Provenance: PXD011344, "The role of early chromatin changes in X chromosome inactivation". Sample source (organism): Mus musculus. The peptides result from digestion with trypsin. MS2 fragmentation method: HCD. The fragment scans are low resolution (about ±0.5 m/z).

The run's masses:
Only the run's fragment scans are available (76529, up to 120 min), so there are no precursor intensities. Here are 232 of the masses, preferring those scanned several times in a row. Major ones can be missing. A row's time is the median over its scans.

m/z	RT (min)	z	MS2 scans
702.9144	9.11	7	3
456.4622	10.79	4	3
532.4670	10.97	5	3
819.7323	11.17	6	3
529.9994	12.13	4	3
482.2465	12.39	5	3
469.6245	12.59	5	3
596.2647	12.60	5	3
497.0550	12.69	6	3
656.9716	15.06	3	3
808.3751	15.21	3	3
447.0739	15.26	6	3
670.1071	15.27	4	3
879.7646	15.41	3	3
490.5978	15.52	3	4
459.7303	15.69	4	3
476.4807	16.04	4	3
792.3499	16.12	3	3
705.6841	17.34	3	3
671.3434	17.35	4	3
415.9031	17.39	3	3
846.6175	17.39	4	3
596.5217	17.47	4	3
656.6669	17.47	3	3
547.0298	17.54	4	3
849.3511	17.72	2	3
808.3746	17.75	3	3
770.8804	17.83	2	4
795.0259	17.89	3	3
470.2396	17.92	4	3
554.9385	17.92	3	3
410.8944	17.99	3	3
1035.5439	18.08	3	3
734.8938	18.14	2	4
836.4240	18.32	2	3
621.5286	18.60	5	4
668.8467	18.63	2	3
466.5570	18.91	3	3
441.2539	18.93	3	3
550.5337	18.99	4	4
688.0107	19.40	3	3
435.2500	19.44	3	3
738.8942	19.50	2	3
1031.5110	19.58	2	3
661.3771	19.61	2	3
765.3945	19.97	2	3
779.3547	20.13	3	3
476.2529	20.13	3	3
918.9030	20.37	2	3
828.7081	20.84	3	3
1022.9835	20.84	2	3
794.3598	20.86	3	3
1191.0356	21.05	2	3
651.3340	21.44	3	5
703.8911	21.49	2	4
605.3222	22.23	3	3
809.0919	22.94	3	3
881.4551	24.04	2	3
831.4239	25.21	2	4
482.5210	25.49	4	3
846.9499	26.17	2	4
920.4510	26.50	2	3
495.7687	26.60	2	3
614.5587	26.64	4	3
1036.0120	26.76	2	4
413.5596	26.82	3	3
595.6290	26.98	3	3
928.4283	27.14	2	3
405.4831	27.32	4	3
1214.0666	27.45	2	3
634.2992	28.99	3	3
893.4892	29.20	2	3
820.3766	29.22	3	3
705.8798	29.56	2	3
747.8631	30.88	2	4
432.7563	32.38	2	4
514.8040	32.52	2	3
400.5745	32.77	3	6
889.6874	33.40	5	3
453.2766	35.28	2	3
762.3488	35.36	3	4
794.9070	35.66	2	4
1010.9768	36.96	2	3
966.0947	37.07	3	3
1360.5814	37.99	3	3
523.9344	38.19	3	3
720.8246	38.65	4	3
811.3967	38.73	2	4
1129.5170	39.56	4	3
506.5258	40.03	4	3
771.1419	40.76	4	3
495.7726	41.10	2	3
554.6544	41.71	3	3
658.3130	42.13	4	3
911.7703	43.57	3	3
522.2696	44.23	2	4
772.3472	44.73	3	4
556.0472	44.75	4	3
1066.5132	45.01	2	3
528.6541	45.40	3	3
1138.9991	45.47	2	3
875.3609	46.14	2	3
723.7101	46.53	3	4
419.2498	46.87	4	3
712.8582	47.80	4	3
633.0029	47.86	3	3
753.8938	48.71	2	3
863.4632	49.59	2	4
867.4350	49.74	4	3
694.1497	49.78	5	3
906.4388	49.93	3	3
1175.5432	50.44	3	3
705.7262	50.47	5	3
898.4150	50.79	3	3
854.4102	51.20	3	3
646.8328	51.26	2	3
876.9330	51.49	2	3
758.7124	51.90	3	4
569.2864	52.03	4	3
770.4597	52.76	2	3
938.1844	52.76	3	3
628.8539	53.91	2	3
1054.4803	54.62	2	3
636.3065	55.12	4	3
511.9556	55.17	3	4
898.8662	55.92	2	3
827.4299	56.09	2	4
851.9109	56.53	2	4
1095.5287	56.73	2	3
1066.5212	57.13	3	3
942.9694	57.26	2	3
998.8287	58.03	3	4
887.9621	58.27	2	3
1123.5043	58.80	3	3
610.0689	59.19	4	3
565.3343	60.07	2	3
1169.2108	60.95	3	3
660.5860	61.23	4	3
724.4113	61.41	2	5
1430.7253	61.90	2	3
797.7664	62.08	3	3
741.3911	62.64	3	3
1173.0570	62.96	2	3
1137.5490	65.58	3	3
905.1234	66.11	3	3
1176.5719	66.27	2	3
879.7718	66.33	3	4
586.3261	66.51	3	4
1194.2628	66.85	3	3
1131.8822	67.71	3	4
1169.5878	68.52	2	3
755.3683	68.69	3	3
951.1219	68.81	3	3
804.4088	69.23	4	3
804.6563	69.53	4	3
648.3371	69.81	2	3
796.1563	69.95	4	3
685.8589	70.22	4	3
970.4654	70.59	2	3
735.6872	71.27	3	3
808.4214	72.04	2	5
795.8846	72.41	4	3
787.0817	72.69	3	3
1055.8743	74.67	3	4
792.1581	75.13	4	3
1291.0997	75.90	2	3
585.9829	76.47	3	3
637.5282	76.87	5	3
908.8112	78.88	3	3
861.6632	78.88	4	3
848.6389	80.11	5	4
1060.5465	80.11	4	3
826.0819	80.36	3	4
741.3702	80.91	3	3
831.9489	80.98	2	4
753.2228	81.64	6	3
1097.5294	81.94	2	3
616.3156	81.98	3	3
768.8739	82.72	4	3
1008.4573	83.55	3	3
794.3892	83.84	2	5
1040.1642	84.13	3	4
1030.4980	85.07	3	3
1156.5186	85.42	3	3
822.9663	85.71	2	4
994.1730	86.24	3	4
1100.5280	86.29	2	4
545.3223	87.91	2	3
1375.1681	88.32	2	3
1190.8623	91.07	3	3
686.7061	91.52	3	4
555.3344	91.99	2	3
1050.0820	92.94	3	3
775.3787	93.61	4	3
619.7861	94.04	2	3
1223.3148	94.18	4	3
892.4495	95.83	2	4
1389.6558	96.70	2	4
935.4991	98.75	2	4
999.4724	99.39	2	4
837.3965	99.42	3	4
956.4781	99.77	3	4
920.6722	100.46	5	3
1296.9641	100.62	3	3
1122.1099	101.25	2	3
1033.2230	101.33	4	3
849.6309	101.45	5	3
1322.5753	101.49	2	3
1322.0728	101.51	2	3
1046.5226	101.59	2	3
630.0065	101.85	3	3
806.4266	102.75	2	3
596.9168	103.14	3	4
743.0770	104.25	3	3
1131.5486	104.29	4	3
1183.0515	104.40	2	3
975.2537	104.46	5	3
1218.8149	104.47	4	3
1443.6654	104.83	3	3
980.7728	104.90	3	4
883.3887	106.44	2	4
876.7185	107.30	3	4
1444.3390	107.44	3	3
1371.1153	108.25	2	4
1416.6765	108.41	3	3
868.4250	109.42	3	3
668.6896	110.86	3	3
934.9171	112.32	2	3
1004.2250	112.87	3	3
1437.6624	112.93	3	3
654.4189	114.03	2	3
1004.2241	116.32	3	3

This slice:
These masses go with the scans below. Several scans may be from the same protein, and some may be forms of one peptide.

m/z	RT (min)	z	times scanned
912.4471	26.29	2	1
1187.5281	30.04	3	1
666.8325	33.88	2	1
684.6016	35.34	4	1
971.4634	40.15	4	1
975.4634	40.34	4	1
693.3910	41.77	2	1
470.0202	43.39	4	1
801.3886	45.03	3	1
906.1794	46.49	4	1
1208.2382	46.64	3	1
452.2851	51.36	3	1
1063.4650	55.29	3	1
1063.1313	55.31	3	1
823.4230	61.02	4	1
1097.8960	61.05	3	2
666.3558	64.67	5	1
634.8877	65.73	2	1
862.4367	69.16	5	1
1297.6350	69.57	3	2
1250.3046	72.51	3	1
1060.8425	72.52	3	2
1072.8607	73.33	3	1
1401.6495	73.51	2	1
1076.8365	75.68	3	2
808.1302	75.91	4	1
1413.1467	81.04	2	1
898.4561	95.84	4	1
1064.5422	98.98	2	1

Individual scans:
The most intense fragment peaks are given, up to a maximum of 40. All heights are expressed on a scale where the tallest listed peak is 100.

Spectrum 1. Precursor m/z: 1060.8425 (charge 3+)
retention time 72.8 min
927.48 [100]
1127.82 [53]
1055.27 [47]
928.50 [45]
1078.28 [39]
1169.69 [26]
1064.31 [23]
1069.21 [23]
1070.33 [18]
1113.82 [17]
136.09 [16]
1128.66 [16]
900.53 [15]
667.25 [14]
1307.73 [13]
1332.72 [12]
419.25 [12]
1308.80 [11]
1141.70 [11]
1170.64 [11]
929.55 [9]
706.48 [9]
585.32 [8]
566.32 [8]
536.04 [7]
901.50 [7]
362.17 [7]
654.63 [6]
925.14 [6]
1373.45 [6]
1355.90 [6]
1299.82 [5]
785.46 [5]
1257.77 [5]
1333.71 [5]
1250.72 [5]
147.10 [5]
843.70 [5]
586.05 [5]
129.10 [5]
Fragment ions:
147.10: y1+ +K
362.17: y4+ +GGT
419.25: y5+ +G
566.32: y6+ +F
927.48: y9+ +PYT
1250.72: y12+ +SHV
1307.73: y13+ +G
654.63: y13++
843.70: y16++ +CFQ
925.14: y17++ +Y
585.32: b5+
785.46: b7+ +AE
900.53: b8+ +D
536.04: b10++ +LG
1169.69: b11+ +V
1332.72: b12+ +Y
1078.28: b19++
1127.82: b20++ +V
1257.77: b22++ +PY
129.10: y1-H2O+
1069.21: b19-H2O++
667.25: y7+ or b12++
136.09: immonium Y
901.50: b8+ M+1
928.50: y9+ M+1
1170.64: b11+ M+1
1308.80: y13+ M+1
1333.71: b12+ M+1
Peptide call: ISRVEAEDLGVYYCFQGSHVPYTFGGGTK (confident)

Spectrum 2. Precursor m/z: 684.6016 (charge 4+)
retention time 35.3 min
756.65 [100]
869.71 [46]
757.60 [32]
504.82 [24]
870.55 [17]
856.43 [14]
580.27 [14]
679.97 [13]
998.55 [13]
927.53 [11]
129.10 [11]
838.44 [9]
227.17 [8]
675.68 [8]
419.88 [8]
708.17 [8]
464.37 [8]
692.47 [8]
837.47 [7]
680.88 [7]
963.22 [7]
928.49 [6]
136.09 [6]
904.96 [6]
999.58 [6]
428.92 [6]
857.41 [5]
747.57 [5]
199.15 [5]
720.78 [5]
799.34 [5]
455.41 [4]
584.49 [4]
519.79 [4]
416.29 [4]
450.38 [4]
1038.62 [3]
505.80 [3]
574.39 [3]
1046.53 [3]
Fragment ions:
1046.53: y9+
708.17: y13++
756.65: y14++ +P
504.82: y14+++
869.71: y16++ +PE
904.96: y17++ +A
584.49: b6+
856.43: b10+
428.92: b10++
927.53: b11+ +A
998.55: b12+ +A
129.10: y1-H2O+
747.57: y14-H2O++
838.44: b10-H2O+
419.88: b10-H2O++
580.27: y16+++ or y10++
857.41: b10+ M+1
928.49: b11+ M+1
999.58: b12+ M+1
Peptide call: KPDVSGSGAGAAPEPPASLLEPSRETSK (fairly confident)

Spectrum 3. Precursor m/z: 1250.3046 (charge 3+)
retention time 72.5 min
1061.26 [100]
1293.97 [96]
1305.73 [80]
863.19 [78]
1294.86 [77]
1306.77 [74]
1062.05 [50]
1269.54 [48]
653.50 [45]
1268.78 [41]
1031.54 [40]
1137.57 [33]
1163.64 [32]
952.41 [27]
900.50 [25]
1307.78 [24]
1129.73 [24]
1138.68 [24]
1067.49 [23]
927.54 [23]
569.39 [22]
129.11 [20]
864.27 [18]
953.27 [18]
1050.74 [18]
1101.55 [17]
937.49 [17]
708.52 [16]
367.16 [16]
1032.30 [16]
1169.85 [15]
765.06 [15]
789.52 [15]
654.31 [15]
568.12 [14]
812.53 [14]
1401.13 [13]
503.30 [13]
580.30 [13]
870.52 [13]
Fragment ions:
870.52: y7+
1137.57: y10+ +PAV
569.39: y10++
1305.73: y12+ +PA
503.30: b5+
708.52: b16++
765.06: b17++ +I
129.11: y1-H2O+
952.41: y8-NH3+
1101.55: y22-H2O++
1269.54: b15-H2O+
653.50: y12++ or b7-H2O+
812.53: b9-NH3+ or b18-H2O++
900.50: b10+ or b20++
1163.64: b37+++ or b26-H2O++
953.27: y8-NH3+ M+1
1138.68: y10+ M+1
1306.77: y12+ M+1
Peptide call: TKGDTPASAASTGAAQIISAAGDTLSVPAPAVQHEDTIK selected as M+1 (tentative)

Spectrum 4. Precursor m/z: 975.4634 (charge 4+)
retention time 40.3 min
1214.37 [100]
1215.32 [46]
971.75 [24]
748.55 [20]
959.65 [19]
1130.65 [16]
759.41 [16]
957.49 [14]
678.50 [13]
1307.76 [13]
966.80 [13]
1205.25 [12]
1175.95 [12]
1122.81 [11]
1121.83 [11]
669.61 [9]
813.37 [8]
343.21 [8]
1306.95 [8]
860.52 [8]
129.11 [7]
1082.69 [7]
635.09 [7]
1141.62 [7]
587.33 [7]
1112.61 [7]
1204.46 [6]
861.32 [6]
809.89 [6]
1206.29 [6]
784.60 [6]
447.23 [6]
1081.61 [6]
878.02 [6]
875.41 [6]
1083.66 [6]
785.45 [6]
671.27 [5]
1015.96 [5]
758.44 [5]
Fragment ions:
447.23: y4+
759.41: y7+ +PNT
1081.61: y19++
1214.37: y22++ +PAP
809.89: y22+++
671.27: b7+
758.44: b8+ +S
957.49: b11+ +AAG
587.33: b13++ +DT
878.02: b27+++
129.11: y1-H2O+
678.50: b15-H2O++
860.52: b19-H2O++
1205.25: y22-H2O++ or y35+++
1306.95: y24++ or b27-H2O++
Peptide call: TKGDTPASAAGDTLSVPAPAVQHEDTIKTEC(triox)PNTNEGK (doubtful)

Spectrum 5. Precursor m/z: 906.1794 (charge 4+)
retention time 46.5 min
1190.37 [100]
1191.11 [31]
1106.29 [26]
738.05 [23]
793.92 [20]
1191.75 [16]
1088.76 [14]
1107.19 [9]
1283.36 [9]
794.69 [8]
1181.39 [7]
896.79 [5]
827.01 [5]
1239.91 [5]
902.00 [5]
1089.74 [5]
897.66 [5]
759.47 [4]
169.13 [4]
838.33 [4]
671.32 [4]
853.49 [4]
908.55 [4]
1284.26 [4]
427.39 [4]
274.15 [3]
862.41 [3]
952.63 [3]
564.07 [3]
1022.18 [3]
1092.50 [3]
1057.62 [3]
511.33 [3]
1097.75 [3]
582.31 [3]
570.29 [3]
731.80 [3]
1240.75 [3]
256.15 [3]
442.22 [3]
Fragment ions:
759.47: y7+
862.41: y8+ +C
1092.50: y10+ +TE
908.55: y16++
1022.18: y18++ +VQ
1106.29: y20++ +PA
738.05: y20+++
1190.37: y22++ +PA
793.92: y22+++
1239.91: y23++ +V
827.01: y23+++
1283.36: y24++ +S
274.15: b3+ +GDT
442.22: b5+ +PA
671.32: b8+ +SAA
256.15: b3-H2O+
511.33: b6-H2O+
582.31: b7-H2O+
Peptide call: GDTPASAAGDTLSVPAPAVQHEDTIKTECPNTNEGK (fairly confident)

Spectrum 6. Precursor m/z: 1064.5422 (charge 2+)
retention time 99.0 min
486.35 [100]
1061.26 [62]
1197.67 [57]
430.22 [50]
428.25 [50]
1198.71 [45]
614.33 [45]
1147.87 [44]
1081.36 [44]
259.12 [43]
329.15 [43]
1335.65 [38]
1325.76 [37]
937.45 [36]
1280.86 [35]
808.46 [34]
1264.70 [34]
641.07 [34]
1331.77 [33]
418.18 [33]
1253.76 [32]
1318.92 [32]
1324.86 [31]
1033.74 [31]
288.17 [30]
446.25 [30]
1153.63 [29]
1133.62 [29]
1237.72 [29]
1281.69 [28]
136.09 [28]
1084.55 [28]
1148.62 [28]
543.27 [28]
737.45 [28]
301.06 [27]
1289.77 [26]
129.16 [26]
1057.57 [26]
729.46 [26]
Fragment ions:
486.35: y4+
729.46: y6+ +GW
1133.62: y9+ +KEF
1264.70: y10+ +M
1335.65: y11+ +A
446.25: b5+
129.16: y1-H2O+
329.15: b4-H2O+
428.25: b5-H2O+
136.09: immonium Y
Peptide call: SASTVIAYAMKEFGWPLEK (fairly confident)

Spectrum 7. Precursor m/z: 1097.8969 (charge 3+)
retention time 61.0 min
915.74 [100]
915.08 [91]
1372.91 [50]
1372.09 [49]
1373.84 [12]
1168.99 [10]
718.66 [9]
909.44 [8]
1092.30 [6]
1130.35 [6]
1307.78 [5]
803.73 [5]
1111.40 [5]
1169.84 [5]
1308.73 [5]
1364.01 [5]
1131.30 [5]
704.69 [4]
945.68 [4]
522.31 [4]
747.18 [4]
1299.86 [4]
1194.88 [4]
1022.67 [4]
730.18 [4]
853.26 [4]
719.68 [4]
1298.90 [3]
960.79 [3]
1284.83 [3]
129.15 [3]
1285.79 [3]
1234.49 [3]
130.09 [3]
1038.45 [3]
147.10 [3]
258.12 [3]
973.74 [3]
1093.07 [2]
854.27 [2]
Fragment ions:
147.10: y1+ +K
1130.35: y19++
129.15: y1-H2O+
258.12: y2-NH3+
Peptide call: LLFSNEAEKPTTNSYLMQHQESIIQLQK selected as M+1 (doubtful)

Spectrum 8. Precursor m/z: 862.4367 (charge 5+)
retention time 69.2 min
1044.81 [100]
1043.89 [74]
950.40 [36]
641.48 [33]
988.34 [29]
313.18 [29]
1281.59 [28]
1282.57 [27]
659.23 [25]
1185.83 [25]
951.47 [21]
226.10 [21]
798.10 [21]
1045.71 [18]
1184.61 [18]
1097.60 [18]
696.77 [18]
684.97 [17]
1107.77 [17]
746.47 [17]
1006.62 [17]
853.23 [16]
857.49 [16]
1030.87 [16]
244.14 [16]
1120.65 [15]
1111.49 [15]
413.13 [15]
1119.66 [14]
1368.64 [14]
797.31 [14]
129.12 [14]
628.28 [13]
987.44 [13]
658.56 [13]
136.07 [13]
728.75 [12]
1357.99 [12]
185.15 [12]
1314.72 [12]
Fragment ions:
244.14: y2+ +PK
950.40: y10+
1097.60: y11+ +F
1184.61: y12+ +S
1281.59: y13+ +P
641.48: y13++
1368.64: y14+ +S
684.97: y14++
797.31: y16++ +PQ
746.47: b6+
1006.62: b8+ +PY
1119.66: b9+ +I
1043.89: b18++
1185.83: b20++ +PW
853.23: b22+++ +EG
1314.72: b23++ +A
1357.99: b24++ +S
129.12: y1-H2O+
226.10: y2-H2O+
313.18: y3-H2O+
136.07: immonium Y
951.47: y10+ M+1
1282.57: y13+ M+1
Peptide call: FIREVTPYIKKPSLVSDLPWEGASPQSPSFSGSEDSGSPK selected as M+1 (fairly confident)

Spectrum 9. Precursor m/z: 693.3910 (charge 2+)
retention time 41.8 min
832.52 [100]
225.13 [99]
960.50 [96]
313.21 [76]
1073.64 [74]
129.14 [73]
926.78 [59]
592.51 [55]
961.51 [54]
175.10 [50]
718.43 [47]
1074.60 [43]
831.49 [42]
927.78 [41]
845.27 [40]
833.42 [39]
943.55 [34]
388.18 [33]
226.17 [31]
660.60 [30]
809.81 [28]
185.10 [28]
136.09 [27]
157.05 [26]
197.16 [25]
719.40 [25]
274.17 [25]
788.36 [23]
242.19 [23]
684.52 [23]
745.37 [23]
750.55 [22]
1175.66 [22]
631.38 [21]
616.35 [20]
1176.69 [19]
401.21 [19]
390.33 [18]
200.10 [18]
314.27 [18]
Fragment ions:
175.10: y1+ +R
401.21: y3+ +LL
616.35: y5+ +NT
745.37: y6+ +E
832.52: y7+ +S
960.50: y8+ +Q
1073.64: y9+ +L
185.10: b2+ +LA
313.21: b3+ +Q
157.05: a2+ or y1-H2O+
684.52: parent-H2O++
833.42: y7+ M+1
961.51: y8+ M+1
1074.60: y9+ M+1
Peptide call: LAQLQSENTLLR (confident)

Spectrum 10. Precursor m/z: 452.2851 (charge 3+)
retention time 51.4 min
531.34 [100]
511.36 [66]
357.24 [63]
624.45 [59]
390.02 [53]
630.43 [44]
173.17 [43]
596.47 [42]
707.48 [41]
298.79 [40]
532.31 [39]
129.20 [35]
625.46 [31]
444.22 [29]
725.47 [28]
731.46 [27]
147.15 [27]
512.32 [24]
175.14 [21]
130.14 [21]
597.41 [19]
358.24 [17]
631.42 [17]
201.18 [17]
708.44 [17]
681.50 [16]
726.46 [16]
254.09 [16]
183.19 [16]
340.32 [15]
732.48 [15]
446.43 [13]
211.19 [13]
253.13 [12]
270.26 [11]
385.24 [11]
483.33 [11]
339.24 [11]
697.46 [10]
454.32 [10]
Fragment ions:
147.15: y1+ +K
357.24: y3+ +PL
444.22: y4+ +S
531.34: y5+ +S
630.43: y6+ +V
731.46: y7+ +T
270.26: b2+ +LR
454.32: b4+ +LA
511.36: b5+ +G
624.45: b6+ +L
725.47: b7+ +T
129.20: y1-H2O+
339.24: y3-H2O+
707.48: b7-H2O+
483.33: a5+
446.43: parent-H2O+++
358.24: y3+ M+1
512.32: b5+ M+1
532.31: y5+ M+1
625.46: b6+ M+1
631.42: y6+ M+1
708.44: b7-H2O+ M+1
726.46: b7+ M+1
732.48: y7+ M+1
Peptide call: LRLAGLTVSSPLK (confident)

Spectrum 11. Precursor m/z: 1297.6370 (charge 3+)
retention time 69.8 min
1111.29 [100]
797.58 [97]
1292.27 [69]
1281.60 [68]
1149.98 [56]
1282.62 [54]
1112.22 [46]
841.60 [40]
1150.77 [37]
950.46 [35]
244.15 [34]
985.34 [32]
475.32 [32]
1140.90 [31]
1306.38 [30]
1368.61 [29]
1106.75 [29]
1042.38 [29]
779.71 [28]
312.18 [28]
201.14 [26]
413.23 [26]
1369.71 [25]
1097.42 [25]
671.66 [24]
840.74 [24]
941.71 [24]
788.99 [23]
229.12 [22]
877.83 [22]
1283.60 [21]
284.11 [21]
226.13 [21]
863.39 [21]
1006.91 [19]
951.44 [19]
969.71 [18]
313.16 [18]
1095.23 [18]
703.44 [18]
Fragment ions:
244.15: y2+ +PK
475.32: y5+ +SGS
863.39: y9+
950.46: y10+ +S
1097.42: y11+ +F
1281.60: y13+ +PS
1368.61: y14+ +S
797.58: y16++ +PQ
969.71: y20++
1111.29: y22++ +PW
229.12: b2+ +EV
703.44: b6+
779.71: b14++
1042.38: b18++
1149.98: b21++ +GAS
226.13: y2-H2O+
312.18: b3-H2O+
201.14: a2+
951.44: y10+ M+1
1282.62: y13+ M+1
1369.71: y14+ M+1
Peptide call: EVTPYIKKPSLVSDLPWEGASPQSPSFSGSEDSGSPK (fairly confident)

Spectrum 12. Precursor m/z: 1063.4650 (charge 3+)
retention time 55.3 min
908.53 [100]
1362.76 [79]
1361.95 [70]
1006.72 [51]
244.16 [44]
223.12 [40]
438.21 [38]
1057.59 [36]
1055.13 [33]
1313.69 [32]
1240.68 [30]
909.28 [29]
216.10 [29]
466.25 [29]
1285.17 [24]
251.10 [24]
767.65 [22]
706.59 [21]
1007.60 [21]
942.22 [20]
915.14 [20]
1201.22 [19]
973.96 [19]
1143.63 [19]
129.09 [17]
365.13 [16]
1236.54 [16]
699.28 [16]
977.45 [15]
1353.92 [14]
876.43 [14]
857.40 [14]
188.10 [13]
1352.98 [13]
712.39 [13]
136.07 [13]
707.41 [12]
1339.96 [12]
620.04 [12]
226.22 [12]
Fragment ions:
244.16: y2+ +PK
1006.72: y17++
1143.63: y19++ +SW
1201.22: y20++ +D
1285.17: y22++ +PA
857.40: y22+++
1313.69: y23++ +G
876.43: y23+++
1361.95: y24++ +P
942.22: y25+++ +T
251.10: b2+ +SY
365.13: b3+ +N
466.25: b4+ +T
129.09: y1-H2O+
226.22: y2-H2O+
223.12: a2+
438.21: a4+
699.28: y6+ or b7-H2O+
1236.54: y21++ or b22-H2O++
136.07: immonium Y
Peptide call: SYNTPGPADSWPTSDEEDYN(deam)FDNKNVPK (doubtful); SYNTPGPADSWPTSDEEDYNFDNKN(deam)VPK (doubtful); SYNTPGPADSWPTSDEEDYNFDN(deam)KNVPK (doubtful); SYNTPGPADSWPTSDEEDYNFDNKNVPK selected as M+1 (doubtful)

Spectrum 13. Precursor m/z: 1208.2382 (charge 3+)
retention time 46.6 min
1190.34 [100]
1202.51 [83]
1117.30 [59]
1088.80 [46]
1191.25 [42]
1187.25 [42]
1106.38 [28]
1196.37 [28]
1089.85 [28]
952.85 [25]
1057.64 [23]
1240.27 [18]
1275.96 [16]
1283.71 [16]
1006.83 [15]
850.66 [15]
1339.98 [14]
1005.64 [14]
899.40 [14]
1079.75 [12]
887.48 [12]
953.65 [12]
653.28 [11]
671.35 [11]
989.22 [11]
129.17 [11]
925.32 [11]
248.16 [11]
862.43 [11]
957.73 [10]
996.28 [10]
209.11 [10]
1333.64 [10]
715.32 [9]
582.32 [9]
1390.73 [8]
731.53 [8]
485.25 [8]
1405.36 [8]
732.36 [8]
Fragment ions:
862.43: y8+
1333.64: y12+
1106.38: y20++
1190.34: y22++ +PA
1339.98: y25++ +LSV
1117.30: y33+++
671.35: b8+
129.17: y1-H2O+
582.32: b7-H2O+
653.28: b8-H2O+
1057.64: y19++ or b12+
Peptide call: GDTPASAAGDTLSVPAPAVQHEDTIKTECPNTNEGK selected as M+1 (doubtful); GDTPASAAGDTLSVPAPAVQ(deam)HEDTIKTECPNTNEGK (doubtful)

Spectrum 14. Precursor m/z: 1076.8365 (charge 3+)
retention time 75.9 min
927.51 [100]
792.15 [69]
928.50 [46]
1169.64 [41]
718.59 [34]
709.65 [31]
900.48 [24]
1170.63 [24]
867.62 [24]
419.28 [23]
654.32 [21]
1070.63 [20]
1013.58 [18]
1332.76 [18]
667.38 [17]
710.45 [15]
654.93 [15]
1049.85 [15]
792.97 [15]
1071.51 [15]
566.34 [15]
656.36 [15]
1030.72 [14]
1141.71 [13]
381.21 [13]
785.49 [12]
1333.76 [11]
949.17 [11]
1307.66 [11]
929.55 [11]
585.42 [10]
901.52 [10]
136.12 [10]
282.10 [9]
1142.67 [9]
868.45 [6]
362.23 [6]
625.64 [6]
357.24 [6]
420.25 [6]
Fragment ions:
362.23: y4+
419.28: y5+ +G
566.34: y6+ +F
667.38: y7+ +T
927.51: y9+ +PY
867.62: y16++
949.17: y17++ +Y
1030.72: y18++ +Y
357.24: b3+ +ISR
585.42: b5+ +VE
656.36: b6+ +A
785.49: b7+ +E
900.48: b8+ +D
1013.58: b9+ +L
1070.63: b10+ +G
1169.64: b11+ +V
1332.76: b12+ +Y
1141.71: a11+
136.12: immonium Y
420.25: y5+ M+1
901.52: b8+ M+1
928.50: y9+ M+1
1071.51: b10+ M+1
1170.63: b11+ M+1
1333.76: b12+ M+1
Peptide call: ISRVEAEDLGVYYCFQGSHFPYTFGGGTK (confident)

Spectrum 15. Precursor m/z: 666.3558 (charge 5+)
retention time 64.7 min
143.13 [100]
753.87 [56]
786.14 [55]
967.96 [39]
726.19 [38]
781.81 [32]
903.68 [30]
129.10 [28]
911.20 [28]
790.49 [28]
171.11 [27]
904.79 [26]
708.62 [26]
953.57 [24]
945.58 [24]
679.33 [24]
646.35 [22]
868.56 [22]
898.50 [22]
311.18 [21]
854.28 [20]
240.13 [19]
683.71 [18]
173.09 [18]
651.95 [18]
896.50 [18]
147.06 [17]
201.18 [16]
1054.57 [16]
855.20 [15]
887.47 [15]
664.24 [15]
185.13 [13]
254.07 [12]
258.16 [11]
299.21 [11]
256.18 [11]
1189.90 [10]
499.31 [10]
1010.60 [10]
Fragment ions:
147.06: y1+ +K
646.35: y6+
945.58: y8+ +WL
1189.90: y21++
911.20: y24+++ +QSH
171.11: b2+ +GI
499.31: b5+ +EQA
726.19: b7+ +VQ
903.68: b17++
129.10: y1-H2O+
143.13: a2+
967.96: b18++ or y26+++
Peptide call: GIEQAVQSHAVAEEEARKAHQLWLSVEALK (fairly confident)

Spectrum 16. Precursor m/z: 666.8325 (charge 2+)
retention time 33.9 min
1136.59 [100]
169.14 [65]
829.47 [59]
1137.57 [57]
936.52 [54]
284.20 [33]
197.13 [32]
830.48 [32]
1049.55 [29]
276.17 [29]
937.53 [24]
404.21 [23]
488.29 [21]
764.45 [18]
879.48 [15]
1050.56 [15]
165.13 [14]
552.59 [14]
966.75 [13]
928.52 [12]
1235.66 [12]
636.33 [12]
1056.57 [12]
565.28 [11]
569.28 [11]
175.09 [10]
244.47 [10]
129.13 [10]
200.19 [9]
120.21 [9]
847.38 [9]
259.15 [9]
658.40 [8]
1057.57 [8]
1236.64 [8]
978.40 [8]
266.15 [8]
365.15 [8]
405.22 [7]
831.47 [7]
Fragment ions:
175.09: y1+ +R
365.15: y3+ +SC
565.28: y5+ +SI
636.33: y6+ +A
764.45: y7+ +Q
879.48: y8+ +D
936.52: y9+ +G
1049.55: y10+ +L
1136.59: y11+ +S
1235.66: y12+ +V
197.13: b2+ +PV
284.20: b3+ +S
569.28: b6+ +LGD
266.15: b3-H2O+
169.14: a2+
937.53: y9+ M+1
1050.56: y10+ M+1
1137.57: y11+ M+1
1236.64: y12+ M+1
Peptide call: PVSLGDQASISCR (confident)

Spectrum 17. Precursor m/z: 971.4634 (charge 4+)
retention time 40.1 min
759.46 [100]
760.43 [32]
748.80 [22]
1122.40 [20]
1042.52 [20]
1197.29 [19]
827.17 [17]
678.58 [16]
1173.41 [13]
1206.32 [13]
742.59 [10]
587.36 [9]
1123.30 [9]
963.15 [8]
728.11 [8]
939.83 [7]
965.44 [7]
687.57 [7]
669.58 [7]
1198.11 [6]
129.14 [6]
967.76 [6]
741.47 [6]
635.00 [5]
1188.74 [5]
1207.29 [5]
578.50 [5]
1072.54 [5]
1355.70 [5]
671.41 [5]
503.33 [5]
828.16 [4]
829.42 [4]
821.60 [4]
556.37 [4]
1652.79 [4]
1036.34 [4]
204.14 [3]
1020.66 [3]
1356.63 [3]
Fragment ions:
204.14: y2+ +GK
759.46: y7+
1122.40: y20++
748.80: y20+++
1206.32: y22++ +PA
503.33: b5+
671.41: b7+ +PA
829.42: b9+ +SA
1072.54: b12+ +AGD
1173.41: b13+ +T
587.36: b13++
687.57: b15++ +LS
129.14: y1-H2O+
1197.29: y22-H2O++
678.58: b15-H2O++
742.59: y20-H2O+++ or y7-NH3+
1042.52: b31+++ or y30+++
760.43: y7+ M+1
Peptide call: TKGDTPASAAGDTLSVPAPAVQHEDTIKTEC(diox)PNTNEGK (doubtful)

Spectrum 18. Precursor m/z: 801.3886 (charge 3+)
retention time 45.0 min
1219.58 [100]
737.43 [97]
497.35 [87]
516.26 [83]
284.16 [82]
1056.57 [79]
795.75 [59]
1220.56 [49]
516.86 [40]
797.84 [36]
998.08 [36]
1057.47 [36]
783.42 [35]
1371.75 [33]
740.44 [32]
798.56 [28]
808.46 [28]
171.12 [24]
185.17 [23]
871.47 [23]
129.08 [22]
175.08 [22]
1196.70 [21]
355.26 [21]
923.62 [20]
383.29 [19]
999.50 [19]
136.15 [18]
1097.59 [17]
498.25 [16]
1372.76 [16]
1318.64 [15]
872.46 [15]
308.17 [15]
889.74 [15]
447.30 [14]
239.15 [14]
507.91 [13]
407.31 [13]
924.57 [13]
Fragment ions:
175.08: y1+ +R
808.46: y7+
923.62: y8+ +D
1371.75: y12+
516.26: b8++
740.44: b12++
797.84: b13++ +D
383.29: b3-NH3+
129.08: a1+
795.75: parent-H2O+++
136.15: immonium Y
924.57: y8+ M+1
1372.76: y12+ M+1
Peptide call: RRSQEQMDSFTLDINTAYAR (tentative)

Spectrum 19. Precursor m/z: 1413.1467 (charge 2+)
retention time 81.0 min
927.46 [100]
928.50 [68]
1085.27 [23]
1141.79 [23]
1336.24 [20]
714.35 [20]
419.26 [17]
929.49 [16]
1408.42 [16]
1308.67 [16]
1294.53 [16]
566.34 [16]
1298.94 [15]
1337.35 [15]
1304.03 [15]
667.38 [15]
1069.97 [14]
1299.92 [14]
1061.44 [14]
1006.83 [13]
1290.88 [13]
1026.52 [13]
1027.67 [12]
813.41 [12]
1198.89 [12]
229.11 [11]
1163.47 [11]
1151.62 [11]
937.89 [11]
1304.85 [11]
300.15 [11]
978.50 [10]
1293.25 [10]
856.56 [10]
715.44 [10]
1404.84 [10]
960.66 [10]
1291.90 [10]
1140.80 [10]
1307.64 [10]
Fragment ions:
419.26: y5+
566.34: y6+ +F
667.38: y7+ +T
927.46: y9+ +PY
1026.52: y10+ +V
1163.47: y11+ +H
1307.64: y13+ +GS
229.11: b2+ +VE
300.15: b3+ +A
714.35: b7+
813.41: b8+ +V
715.44: b7+ M+1
928.50: y9+ M+1
Peptide call: VEAEDLGVYYCFQGSHVPYTFGGGTK selected as M+1 (tentative); VEAEDLGVYYCFQ(deam)GSHVPYTFGGGTK (doubtful)

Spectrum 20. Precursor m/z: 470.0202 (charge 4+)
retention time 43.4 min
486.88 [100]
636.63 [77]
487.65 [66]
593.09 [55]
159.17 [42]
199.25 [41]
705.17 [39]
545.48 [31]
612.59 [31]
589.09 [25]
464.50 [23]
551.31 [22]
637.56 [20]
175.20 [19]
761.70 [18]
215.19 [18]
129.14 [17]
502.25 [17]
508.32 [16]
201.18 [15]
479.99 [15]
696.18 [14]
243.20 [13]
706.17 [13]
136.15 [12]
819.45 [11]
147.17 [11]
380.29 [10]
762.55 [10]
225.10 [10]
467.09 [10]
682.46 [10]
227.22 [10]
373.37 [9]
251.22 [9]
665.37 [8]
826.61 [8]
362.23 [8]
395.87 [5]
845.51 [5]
Fragment ions:
175.20: y1+ +R
201.18: y3++ +IL
486.88: y8++
593.09: y10++ +PD
636.63: y11++ +S
705.17: y12++ +H
761.70: y13++ +L
508.32: y13+++
551.31: y14+++ +E
227.22: b2+ +LI
682.46: b12++
199.25: a2+
665.37: a6+
Peptide call: LIELHSPDSRNTLILR (confident)

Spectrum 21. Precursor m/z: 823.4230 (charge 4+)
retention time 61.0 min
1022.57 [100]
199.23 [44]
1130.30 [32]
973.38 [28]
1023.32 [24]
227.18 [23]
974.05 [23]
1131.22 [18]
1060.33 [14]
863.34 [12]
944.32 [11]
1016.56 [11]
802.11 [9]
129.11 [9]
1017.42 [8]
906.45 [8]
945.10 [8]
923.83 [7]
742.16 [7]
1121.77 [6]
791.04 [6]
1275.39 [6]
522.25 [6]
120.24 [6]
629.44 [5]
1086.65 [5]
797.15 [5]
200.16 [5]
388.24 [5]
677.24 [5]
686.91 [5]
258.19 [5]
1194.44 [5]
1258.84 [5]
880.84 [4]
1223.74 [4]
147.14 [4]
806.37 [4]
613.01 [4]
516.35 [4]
Fragment ions:
147.14: y1+ +K
388.24: y3+ +LQ
516.35: y4+ +Q
629.44: y5+ +I
1086.65: y9+
1223.74: y10+ +H
923.83: y15++
1130.30: y19++
1194.44: y20++ +K
1258.84: y21++ +E
863.34: y22+++ +A
906.45: y23+++ +E
944.32: y24+++ +N
973.38: y25+++ +S
1022.57: y26+++ +F
1060.33: y27+++ +L
227.18: b2+ +LL
1275.39: b22++
129.11: y1-H2O+
258.19: y2-NH3+
199.23: a2+
1016.56: y26-H2O+++ or y26-NH3+++
120.24: immonium F
Peptide call: LLFSNEAEKPTTNSYLMQHQESIIQLQK (confident)

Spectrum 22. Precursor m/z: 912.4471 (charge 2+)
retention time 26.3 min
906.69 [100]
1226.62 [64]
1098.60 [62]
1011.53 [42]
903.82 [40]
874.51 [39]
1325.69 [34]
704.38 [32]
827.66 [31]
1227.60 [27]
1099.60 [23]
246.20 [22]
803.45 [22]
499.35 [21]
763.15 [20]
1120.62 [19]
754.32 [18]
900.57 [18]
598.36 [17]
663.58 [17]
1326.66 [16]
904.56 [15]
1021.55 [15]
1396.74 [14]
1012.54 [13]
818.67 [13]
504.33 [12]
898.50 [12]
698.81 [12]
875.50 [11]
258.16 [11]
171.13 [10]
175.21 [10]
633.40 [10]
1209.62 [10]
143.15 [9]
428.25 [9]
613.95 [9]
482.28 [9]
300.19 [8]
Fragment ions:
175.21: y1+ +R
246.20: y2+ +A
504.33: y4+ +EE
633.40: y5+ +E
704.38: y6+ +A
803.45: y7+ +V
874.51: y8+ +A
1011.53: y9+ +H
1098.60: y10+ +S
1226.62: y11+ +Q
613.95: y11++
1325.69: y12+ +V
663.58: y12++
1396.74: y13+ +A
698.81: y13++
763.15: y14++ +Q
827.66: y15++ +E
171.13: b2+ +GI
300.19: b3+ +E
428.25: b4+ +Q
499.35: b5+ +A
598.36: b6+ +V
1021.55: b10+
1120.62: b11+ +V
1209.62: y11-NH3+
818.67: y15-H2O++
482.28: b5-NH3+
143.15: a2+
903.82: parent-H2O++
875.50: y8+ M+1
1012.54: y9+ M+1
1099.60: y10+ M+1
1227.60: y11+ M+1
1326.66: y12+ M+1
Peptide call: GIEQAVQSHAVAEEEAR (confident)

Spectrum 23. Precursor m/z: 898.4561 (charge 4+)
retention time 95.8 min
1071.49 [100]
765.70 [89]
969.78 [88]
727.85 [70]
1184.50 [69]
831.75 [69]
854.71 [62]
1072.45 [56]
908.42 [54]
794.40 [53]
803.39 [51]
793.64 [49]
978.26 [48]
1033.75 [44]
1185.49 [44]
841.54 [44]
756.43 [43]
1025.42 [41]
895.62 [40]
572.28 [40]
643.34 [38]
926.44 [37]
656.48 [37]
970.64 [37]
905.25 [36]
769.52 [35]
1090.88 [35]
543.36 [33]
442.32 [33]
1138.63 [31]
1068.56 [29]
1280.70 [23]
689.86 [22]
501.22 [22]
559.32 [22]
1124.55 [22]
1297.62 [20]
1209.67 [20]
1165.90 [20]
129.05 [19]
Fragment ions:
559.32: y4+
793.64: y6+ +CM
908.42: y7+ +D
1071.49: y8+ +Y
1184.50: y9+ +L
1297.62: y10+ +L
769.52: b13++
854.71: b15++ +AV
905.25: b16++ +T
969.78: b17++ +E
1033.75: b18++ +K
689.86: b18+++
1090.88: b19++ +D
727.85: b19+++
765.70: b20+++ +L
803.39: b21+++ +L
1280.70: y10-NH3+
1072.45: y8+ M+1
1185.49: y9+ M+1
Peptide call: LDGGRQQWRPVLMAVTEKDLLLYDCMPWTR (fairly confident)

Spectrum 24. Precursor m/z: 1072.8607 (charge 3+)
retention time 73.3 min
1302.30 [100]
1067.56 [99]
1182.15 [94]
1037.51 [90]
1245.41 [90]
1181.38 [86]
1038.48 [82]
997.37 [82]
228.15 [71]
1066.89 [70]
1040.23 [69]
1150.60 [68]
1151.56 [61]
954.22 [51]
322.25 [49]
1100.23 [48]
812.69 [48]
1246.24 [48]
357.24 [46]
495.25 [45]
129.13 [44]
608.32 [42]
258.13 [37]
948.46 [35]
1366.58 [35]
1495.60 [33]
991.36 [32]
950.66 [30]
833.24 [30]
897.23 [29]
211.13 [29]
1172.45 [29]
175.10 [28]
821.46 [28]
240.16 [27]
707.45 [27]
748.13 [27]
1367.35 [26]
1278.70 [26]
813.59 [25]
Fragment ions:
175.10: y1+ +R
322.25: y2+ +F
821.46: y6+
950.66: y7+ +E
1037.51: y8+ +S
1150.60: y9+ +L
1278.70: y10+ +K
748.13: y12++ +SE
833.24: y14++ +GL
1100.23: y18++
1181.38: y19++ +Y
1245.41: y20++ +K
1302.30: y21++ +L
1366.58: y22++ +E
954.22: y23+++ +Q
1495.60: y24++ +E
997.37: y24+++
1040.23: y25+++ +Q
228.15: b2+ +VQ
357.24: b3+ +E
1172.45: y19-H2O++
211.13: b2-NH3+
897.23: y15++ or b15-NH3++
1066.89: parent-H2O+++
1151.56: y9+ M+1
Peptide call: VQEQELKYEFEQ(deam)GLSEKLSEQELEFR (leaning); VQEQELKYEFEQGLSEKLSEQELEFR selected as M+1 (doubtful)

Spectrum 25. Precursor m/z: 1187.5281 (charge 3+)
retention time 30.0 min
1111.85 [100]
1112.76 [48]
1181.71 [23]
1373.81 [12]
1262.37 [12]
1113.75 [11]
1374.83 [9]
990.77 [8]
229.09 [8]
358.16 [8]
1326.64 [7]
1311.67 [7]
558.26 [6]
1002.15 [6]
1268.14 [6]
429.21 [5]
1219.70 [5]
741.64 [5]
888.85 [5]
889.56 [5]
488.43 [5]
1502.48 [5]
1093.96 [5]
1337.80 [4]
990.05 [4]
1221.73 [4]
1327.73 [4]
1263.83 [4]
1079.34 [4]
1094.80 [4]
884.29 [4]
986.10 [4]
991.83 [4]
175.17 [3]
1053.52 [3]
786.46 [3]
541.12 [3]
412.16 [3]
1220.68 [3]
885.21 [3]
Fragment ions:
175.17: y1+ +R
786.46: y14++
986.10: y19++
1079.34: y21++ +AD
1268.14: y25++
1502.48: y30++
1002.15: y30+++
1111.85: y33+++ +EAE
229.09: b2+ +NN
358.16: b3+ +E
429.21: b4+ +A
558.26: b5+ +E
412.16: b4-NH3+
541.12: b5-NH3+
1181.71: parent-H2O+++
Peptide call: NNEAEPSGNLYSGAADGGADVKPQSGDTENQQSPR (fairly confident)

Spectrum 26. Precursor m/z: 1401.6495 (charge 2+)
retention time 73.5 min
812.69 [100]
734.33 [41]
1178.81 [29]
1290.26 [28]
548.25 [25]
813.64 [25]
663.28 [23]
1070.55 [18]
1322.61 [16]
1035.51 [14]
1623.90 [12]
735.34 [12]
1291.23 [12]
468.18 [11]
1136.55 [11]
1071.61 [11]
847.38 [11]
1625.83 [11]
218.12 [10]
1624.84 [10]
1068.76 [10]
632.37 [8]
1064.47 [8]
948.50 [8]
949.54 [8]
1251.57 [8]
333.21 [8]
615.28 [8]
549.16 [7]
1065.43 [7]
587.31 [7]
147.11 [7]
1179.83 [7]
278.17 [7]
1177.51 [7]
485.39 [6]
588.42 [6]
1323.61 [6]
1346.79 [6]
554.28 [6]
Fragment ions:
147.11: y1+ +K
218.12: y2+ +A
333.21: y3+ +D
548.25: y5+ +SQ
663.28: y6+ +D
734.33: y7+ +A
847.38: y8+ +I
948.50: y9+ +T
1035.51: y10+ +S
1136.55: y11+ +T
1251.57: y12+ +D
1322.61: y13+ +A
485.39: b5+
632.37: b6+ +F
1064.47: b10+
1177.51: b11+ +L
468.18: b5-NH3+
615.28: b6-NH3+
549.16: y5+ M+1
735.34: y7+ M+1
1065.43: b10+ M+1
Peptide call: LGSLNFSTEDLSSEADTSTIADSQDAK (confident)

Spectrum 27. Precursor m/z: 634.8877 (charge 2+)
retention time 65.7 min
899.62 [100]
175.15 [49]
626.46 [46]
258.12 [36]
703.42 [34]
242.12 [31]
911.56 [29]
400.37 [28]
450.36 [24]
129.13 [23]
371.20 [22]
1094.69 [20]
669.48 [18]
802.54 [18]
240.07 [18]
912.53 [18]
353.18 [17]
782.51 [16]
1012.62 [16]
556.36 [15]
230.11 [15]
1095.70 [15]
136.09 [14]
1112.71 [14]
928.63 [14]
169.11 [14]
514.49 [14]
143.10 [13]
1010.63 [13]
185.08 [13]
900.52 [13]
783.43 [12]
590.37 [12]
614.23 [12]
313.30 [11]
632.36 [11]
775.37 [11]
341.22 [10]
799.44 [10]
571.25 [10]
Fragment ions:
175.15: y1+ +R
799.44: y6+
400.37: y6++
928.63: y7+ +E
514.49: y8++ +V
129.13: b2+ +AG
242.12: b3+ +L
341.22: b4+ +V
1094.69: b10+
556.36: y4-NH3+
669.48: y5-NH3+
782.51: y6-NH3+
911.56: y7-NH3+
1010.63: y8-NH3+
313.30: a4+
912.53: y7-NH3+ M+1
1095.70: b10+ M+1
Peptide call: AGLVELLLRER (confident)

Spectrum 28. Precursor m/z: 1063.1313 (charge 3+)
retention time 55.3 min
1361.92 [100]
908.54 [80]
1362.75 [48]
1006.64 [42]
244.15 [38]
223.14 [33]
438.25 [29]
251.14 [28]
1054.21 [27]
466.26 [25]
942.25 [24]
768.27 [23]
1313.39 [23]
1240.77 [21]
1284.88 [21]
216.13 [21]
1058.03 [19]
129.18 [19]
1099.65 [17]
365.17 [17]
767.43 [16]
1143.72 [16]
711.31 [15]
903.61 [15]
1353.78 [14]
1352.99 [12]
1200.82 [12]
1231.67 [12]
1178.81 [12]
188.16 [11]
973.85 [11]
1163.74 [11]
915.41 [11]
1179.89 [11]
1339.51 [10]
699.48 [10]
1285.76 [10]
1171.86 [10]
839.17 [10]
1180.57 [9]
Fragment ions:
244.15: y2+ +PK
699.48: y6+
1353.78: y11+
1006.64: y17++
1099.65: y18++ +W
1200.82: y20++ +DS
1284.88: y22++ +PA
1313.39: y23++ +G
1361.92: y24++ +P
908.54: y24+++
251.14: b2+ +SY
365.17: b3+ +N
466.26: b4+ +T
129.18: y1-H2O+
223.14: a2+
438.25: a4+
Peptide call: SYNTPGPADSWPTSDEEDYNFDNKNVPK (fairly confident)

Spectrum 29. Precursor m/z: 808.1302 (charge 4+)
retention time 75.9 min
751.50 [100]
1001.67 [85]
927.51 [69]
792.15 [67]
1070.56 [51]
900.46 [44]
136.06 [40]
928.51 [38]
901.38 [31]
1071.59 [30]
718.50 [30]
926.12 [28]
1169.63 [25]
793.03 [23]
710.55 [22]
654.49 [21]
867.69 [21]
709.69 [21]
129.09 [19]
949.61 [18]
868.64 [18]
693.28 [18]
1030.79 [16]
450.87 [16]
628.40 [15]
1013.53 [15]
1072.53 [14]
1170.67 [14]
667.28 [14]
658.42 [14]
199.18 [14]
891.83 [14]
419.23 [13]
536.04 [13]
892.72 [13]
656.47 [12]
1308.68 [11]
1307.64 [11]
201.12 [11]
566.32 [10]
Fragment ions:
419.23: y5+
566.32: y6+ +F
667.28: y7+ +T
927.51: y9+ +PY
867.69: y16++
949.61: y17++ +Y
1030.79: y18++ +Y
201.12: b2+ +IS
656.47: b6+
900.46: b8+ +ED
450.87: b8++
1013.53: b9+ +L
1070.56: b10+ +G
536.04: b10++
1169.63: b11+ +V
129.09: y1-H2O+
628.40: a6+
136.06: immonium Y
901.38: b8+ M+1
928.51: y9+ M+1
1071.59: b10+ M+1
1170.67: b11+ M+1
Peptide call: ISRVEAEDLGVYYCFQ(deam)GSHFPYTFGGGTK (doubtful)

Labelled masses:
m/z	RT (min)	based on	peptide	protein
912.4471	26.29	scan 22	GIEQAVQSHAVAEEEAR	Immt
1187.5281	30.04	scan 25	NNEAEPSGNLYSGAADGGADVKPQSGDTENQQSPR	Ankrd26
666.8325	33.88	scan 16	PVSLGDQASISCR	IgE L chain kappa (A0A0D5ZY64)
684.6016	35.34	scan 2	KPDVSGSGAGAAPEPPASLLEPSRETSK	Ssh1
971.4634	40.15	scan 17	TKGDTPASAAGDTLSVPAPAVQHEDTIKTEC(diox)PNTNEGK (only a guess)	a variant or close relative of Immt, if the peptide is right
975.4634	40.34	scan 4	TKGDTPASAAGDTLSVPAPAVQHEDTIKTEC(triox)PNTNEGK (only a guess)	a variant or close relative of Immt, if the peptide is right
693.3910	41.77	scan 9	LAQLQSENTLLR	Ankrd26
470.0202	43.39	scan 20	LIELHSPDSRNTLILR	Sntb2
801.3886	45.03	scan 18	RRSQEQMDSFTLDINTAYAR (uncertain)	Immt, if the peptide is right
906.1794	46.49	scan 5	GDTPASAAGDTLSVPAPAVQHEDTIKTECPNTNEGK	a variant or close relative of Immt
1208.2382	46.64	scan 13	GDTPASAAGDTLSVPAPAVQHEDTIKTECPNTNEGK selected as M+1 (only a guess)	a variant or close relative of Immt, if the peptide is right
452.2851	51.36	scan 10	LRLAGLTVSSPLK	Ssh1
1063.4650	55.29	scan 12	SYNTPGPADSWPTSDEEDYN(deam)FDNKNVPK (only a guess)	Ankrd26, if the peptide is right
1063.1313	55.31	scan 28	SYNTPGPADSWPTSDEEDYNFDNKNVPK	Ankrd26
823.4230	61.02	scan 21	LLFSNEAEKPTTNSYLMQHQESIIQLQK	Ssh1
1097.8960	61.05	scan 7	LLFSNEAEKPTTNSYLMQHQESIIQLQK selected as M+1 (only a guess)	Ssh1, if the peptide is right
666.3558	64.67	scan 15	GIEQAVQSHAVAEEEARKAHQLWLSVEALK	Immt
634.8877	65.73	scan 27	AGLVELLLRER	Sntb2
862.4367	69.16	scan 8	FIREVTPYIKKPSLVSDLPWEGASPQSPSFSGSEDSGSPK selected as M+1	Sntb2
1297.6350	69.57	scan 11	EVTPYIKKPSLVSDLPWEGASPQSPSFSGSEDSGSPK	Sntb2
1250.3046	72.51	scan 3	TKGDTPASAASTGAAQIISAAGDTLSVPAPAVQHEDTIK selected as M+1 (uncertain)	Immt, if the peptide is right
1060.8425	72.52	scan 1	ISRVEAEDLGVYYCFQGSHVPYTFGGGTK	a variant or close relative of IgE L chain kappa (A0A0D5ZY64)
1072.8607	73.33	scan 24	VQEQELKYEFEQ(deam)GLSEKLSEQELEFR (uncertain)	Immt, if the peptide is right
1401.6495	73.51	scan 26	LGSLNFSTEDLSSEADTSTIADSQDAK	Ssh1
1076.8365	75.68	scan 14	ISRVEAEDLGVYYCFQGSHFPYTFGGGTK	a variant or close relative of IgE L chain kappa (A0A0D5ZY64)
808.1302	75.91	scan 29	ISRVEAEDLGVYYCFQ(deam)GSHFPYTFGGGTK (only a guess)	a variant or close relative of IgE L chain kappa (A0A0D5ZY64), if the peptide is right
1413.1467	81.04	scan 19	VEAEDLGVYYCFQGSHVPYTFGGGTK selected as M+1 (only a guess)	a variant or close relative of IgE L chain kappa (A0A0D5ZY64), if the peptide is right
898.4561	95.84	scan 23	LDGGRQQWRPVLMAVTEKDLLLYDCMPWTR	Sntb2
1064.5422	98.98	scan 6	SASTVIAYAMKEFGWPLEK	Ssh1

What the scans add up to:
- Scans 1, 14 and 16: 3 peptides of IgE L chain kappa (A0A0D5ZY64) or of its close relatives. Scans 19 and 29 may belong here too.
- Scans 2, 6, 10, 21 and 26: 5 peptides of Protein phosphatase Slingshot homolog 1 (Ssh1, Q76I79). These scans cover residues 400-418, 725-752, 794-821, 954-966 and 974-1000 of its 1042 residues. Scan 7 may belong here too.
- Scans 5, 15 and 22: 3 peptides of MICOS complex subunit Mic60 (Immt, Q8CAQ8) or of its close relatives. Scans 3, 4, 13, 17, 18 and 24 may belong here too.
- Scans 8, 11, 20, 23 and 27: 5 peptides of Beta-2-syntrophin (Sntb2, Q61235). These scans cover residues 10-20, 176-215, 246-261 and 318-347 of its 520 residues.
- Scans 9, 25 and 28: 3 peptides of Ankyrin repeat domain-containing protein 26 (Ankrd26, Q811D2). These scans cover residues 247-274, 536-570 and 1085-1096 of its 1581 residues. Scan 12 may belong here too.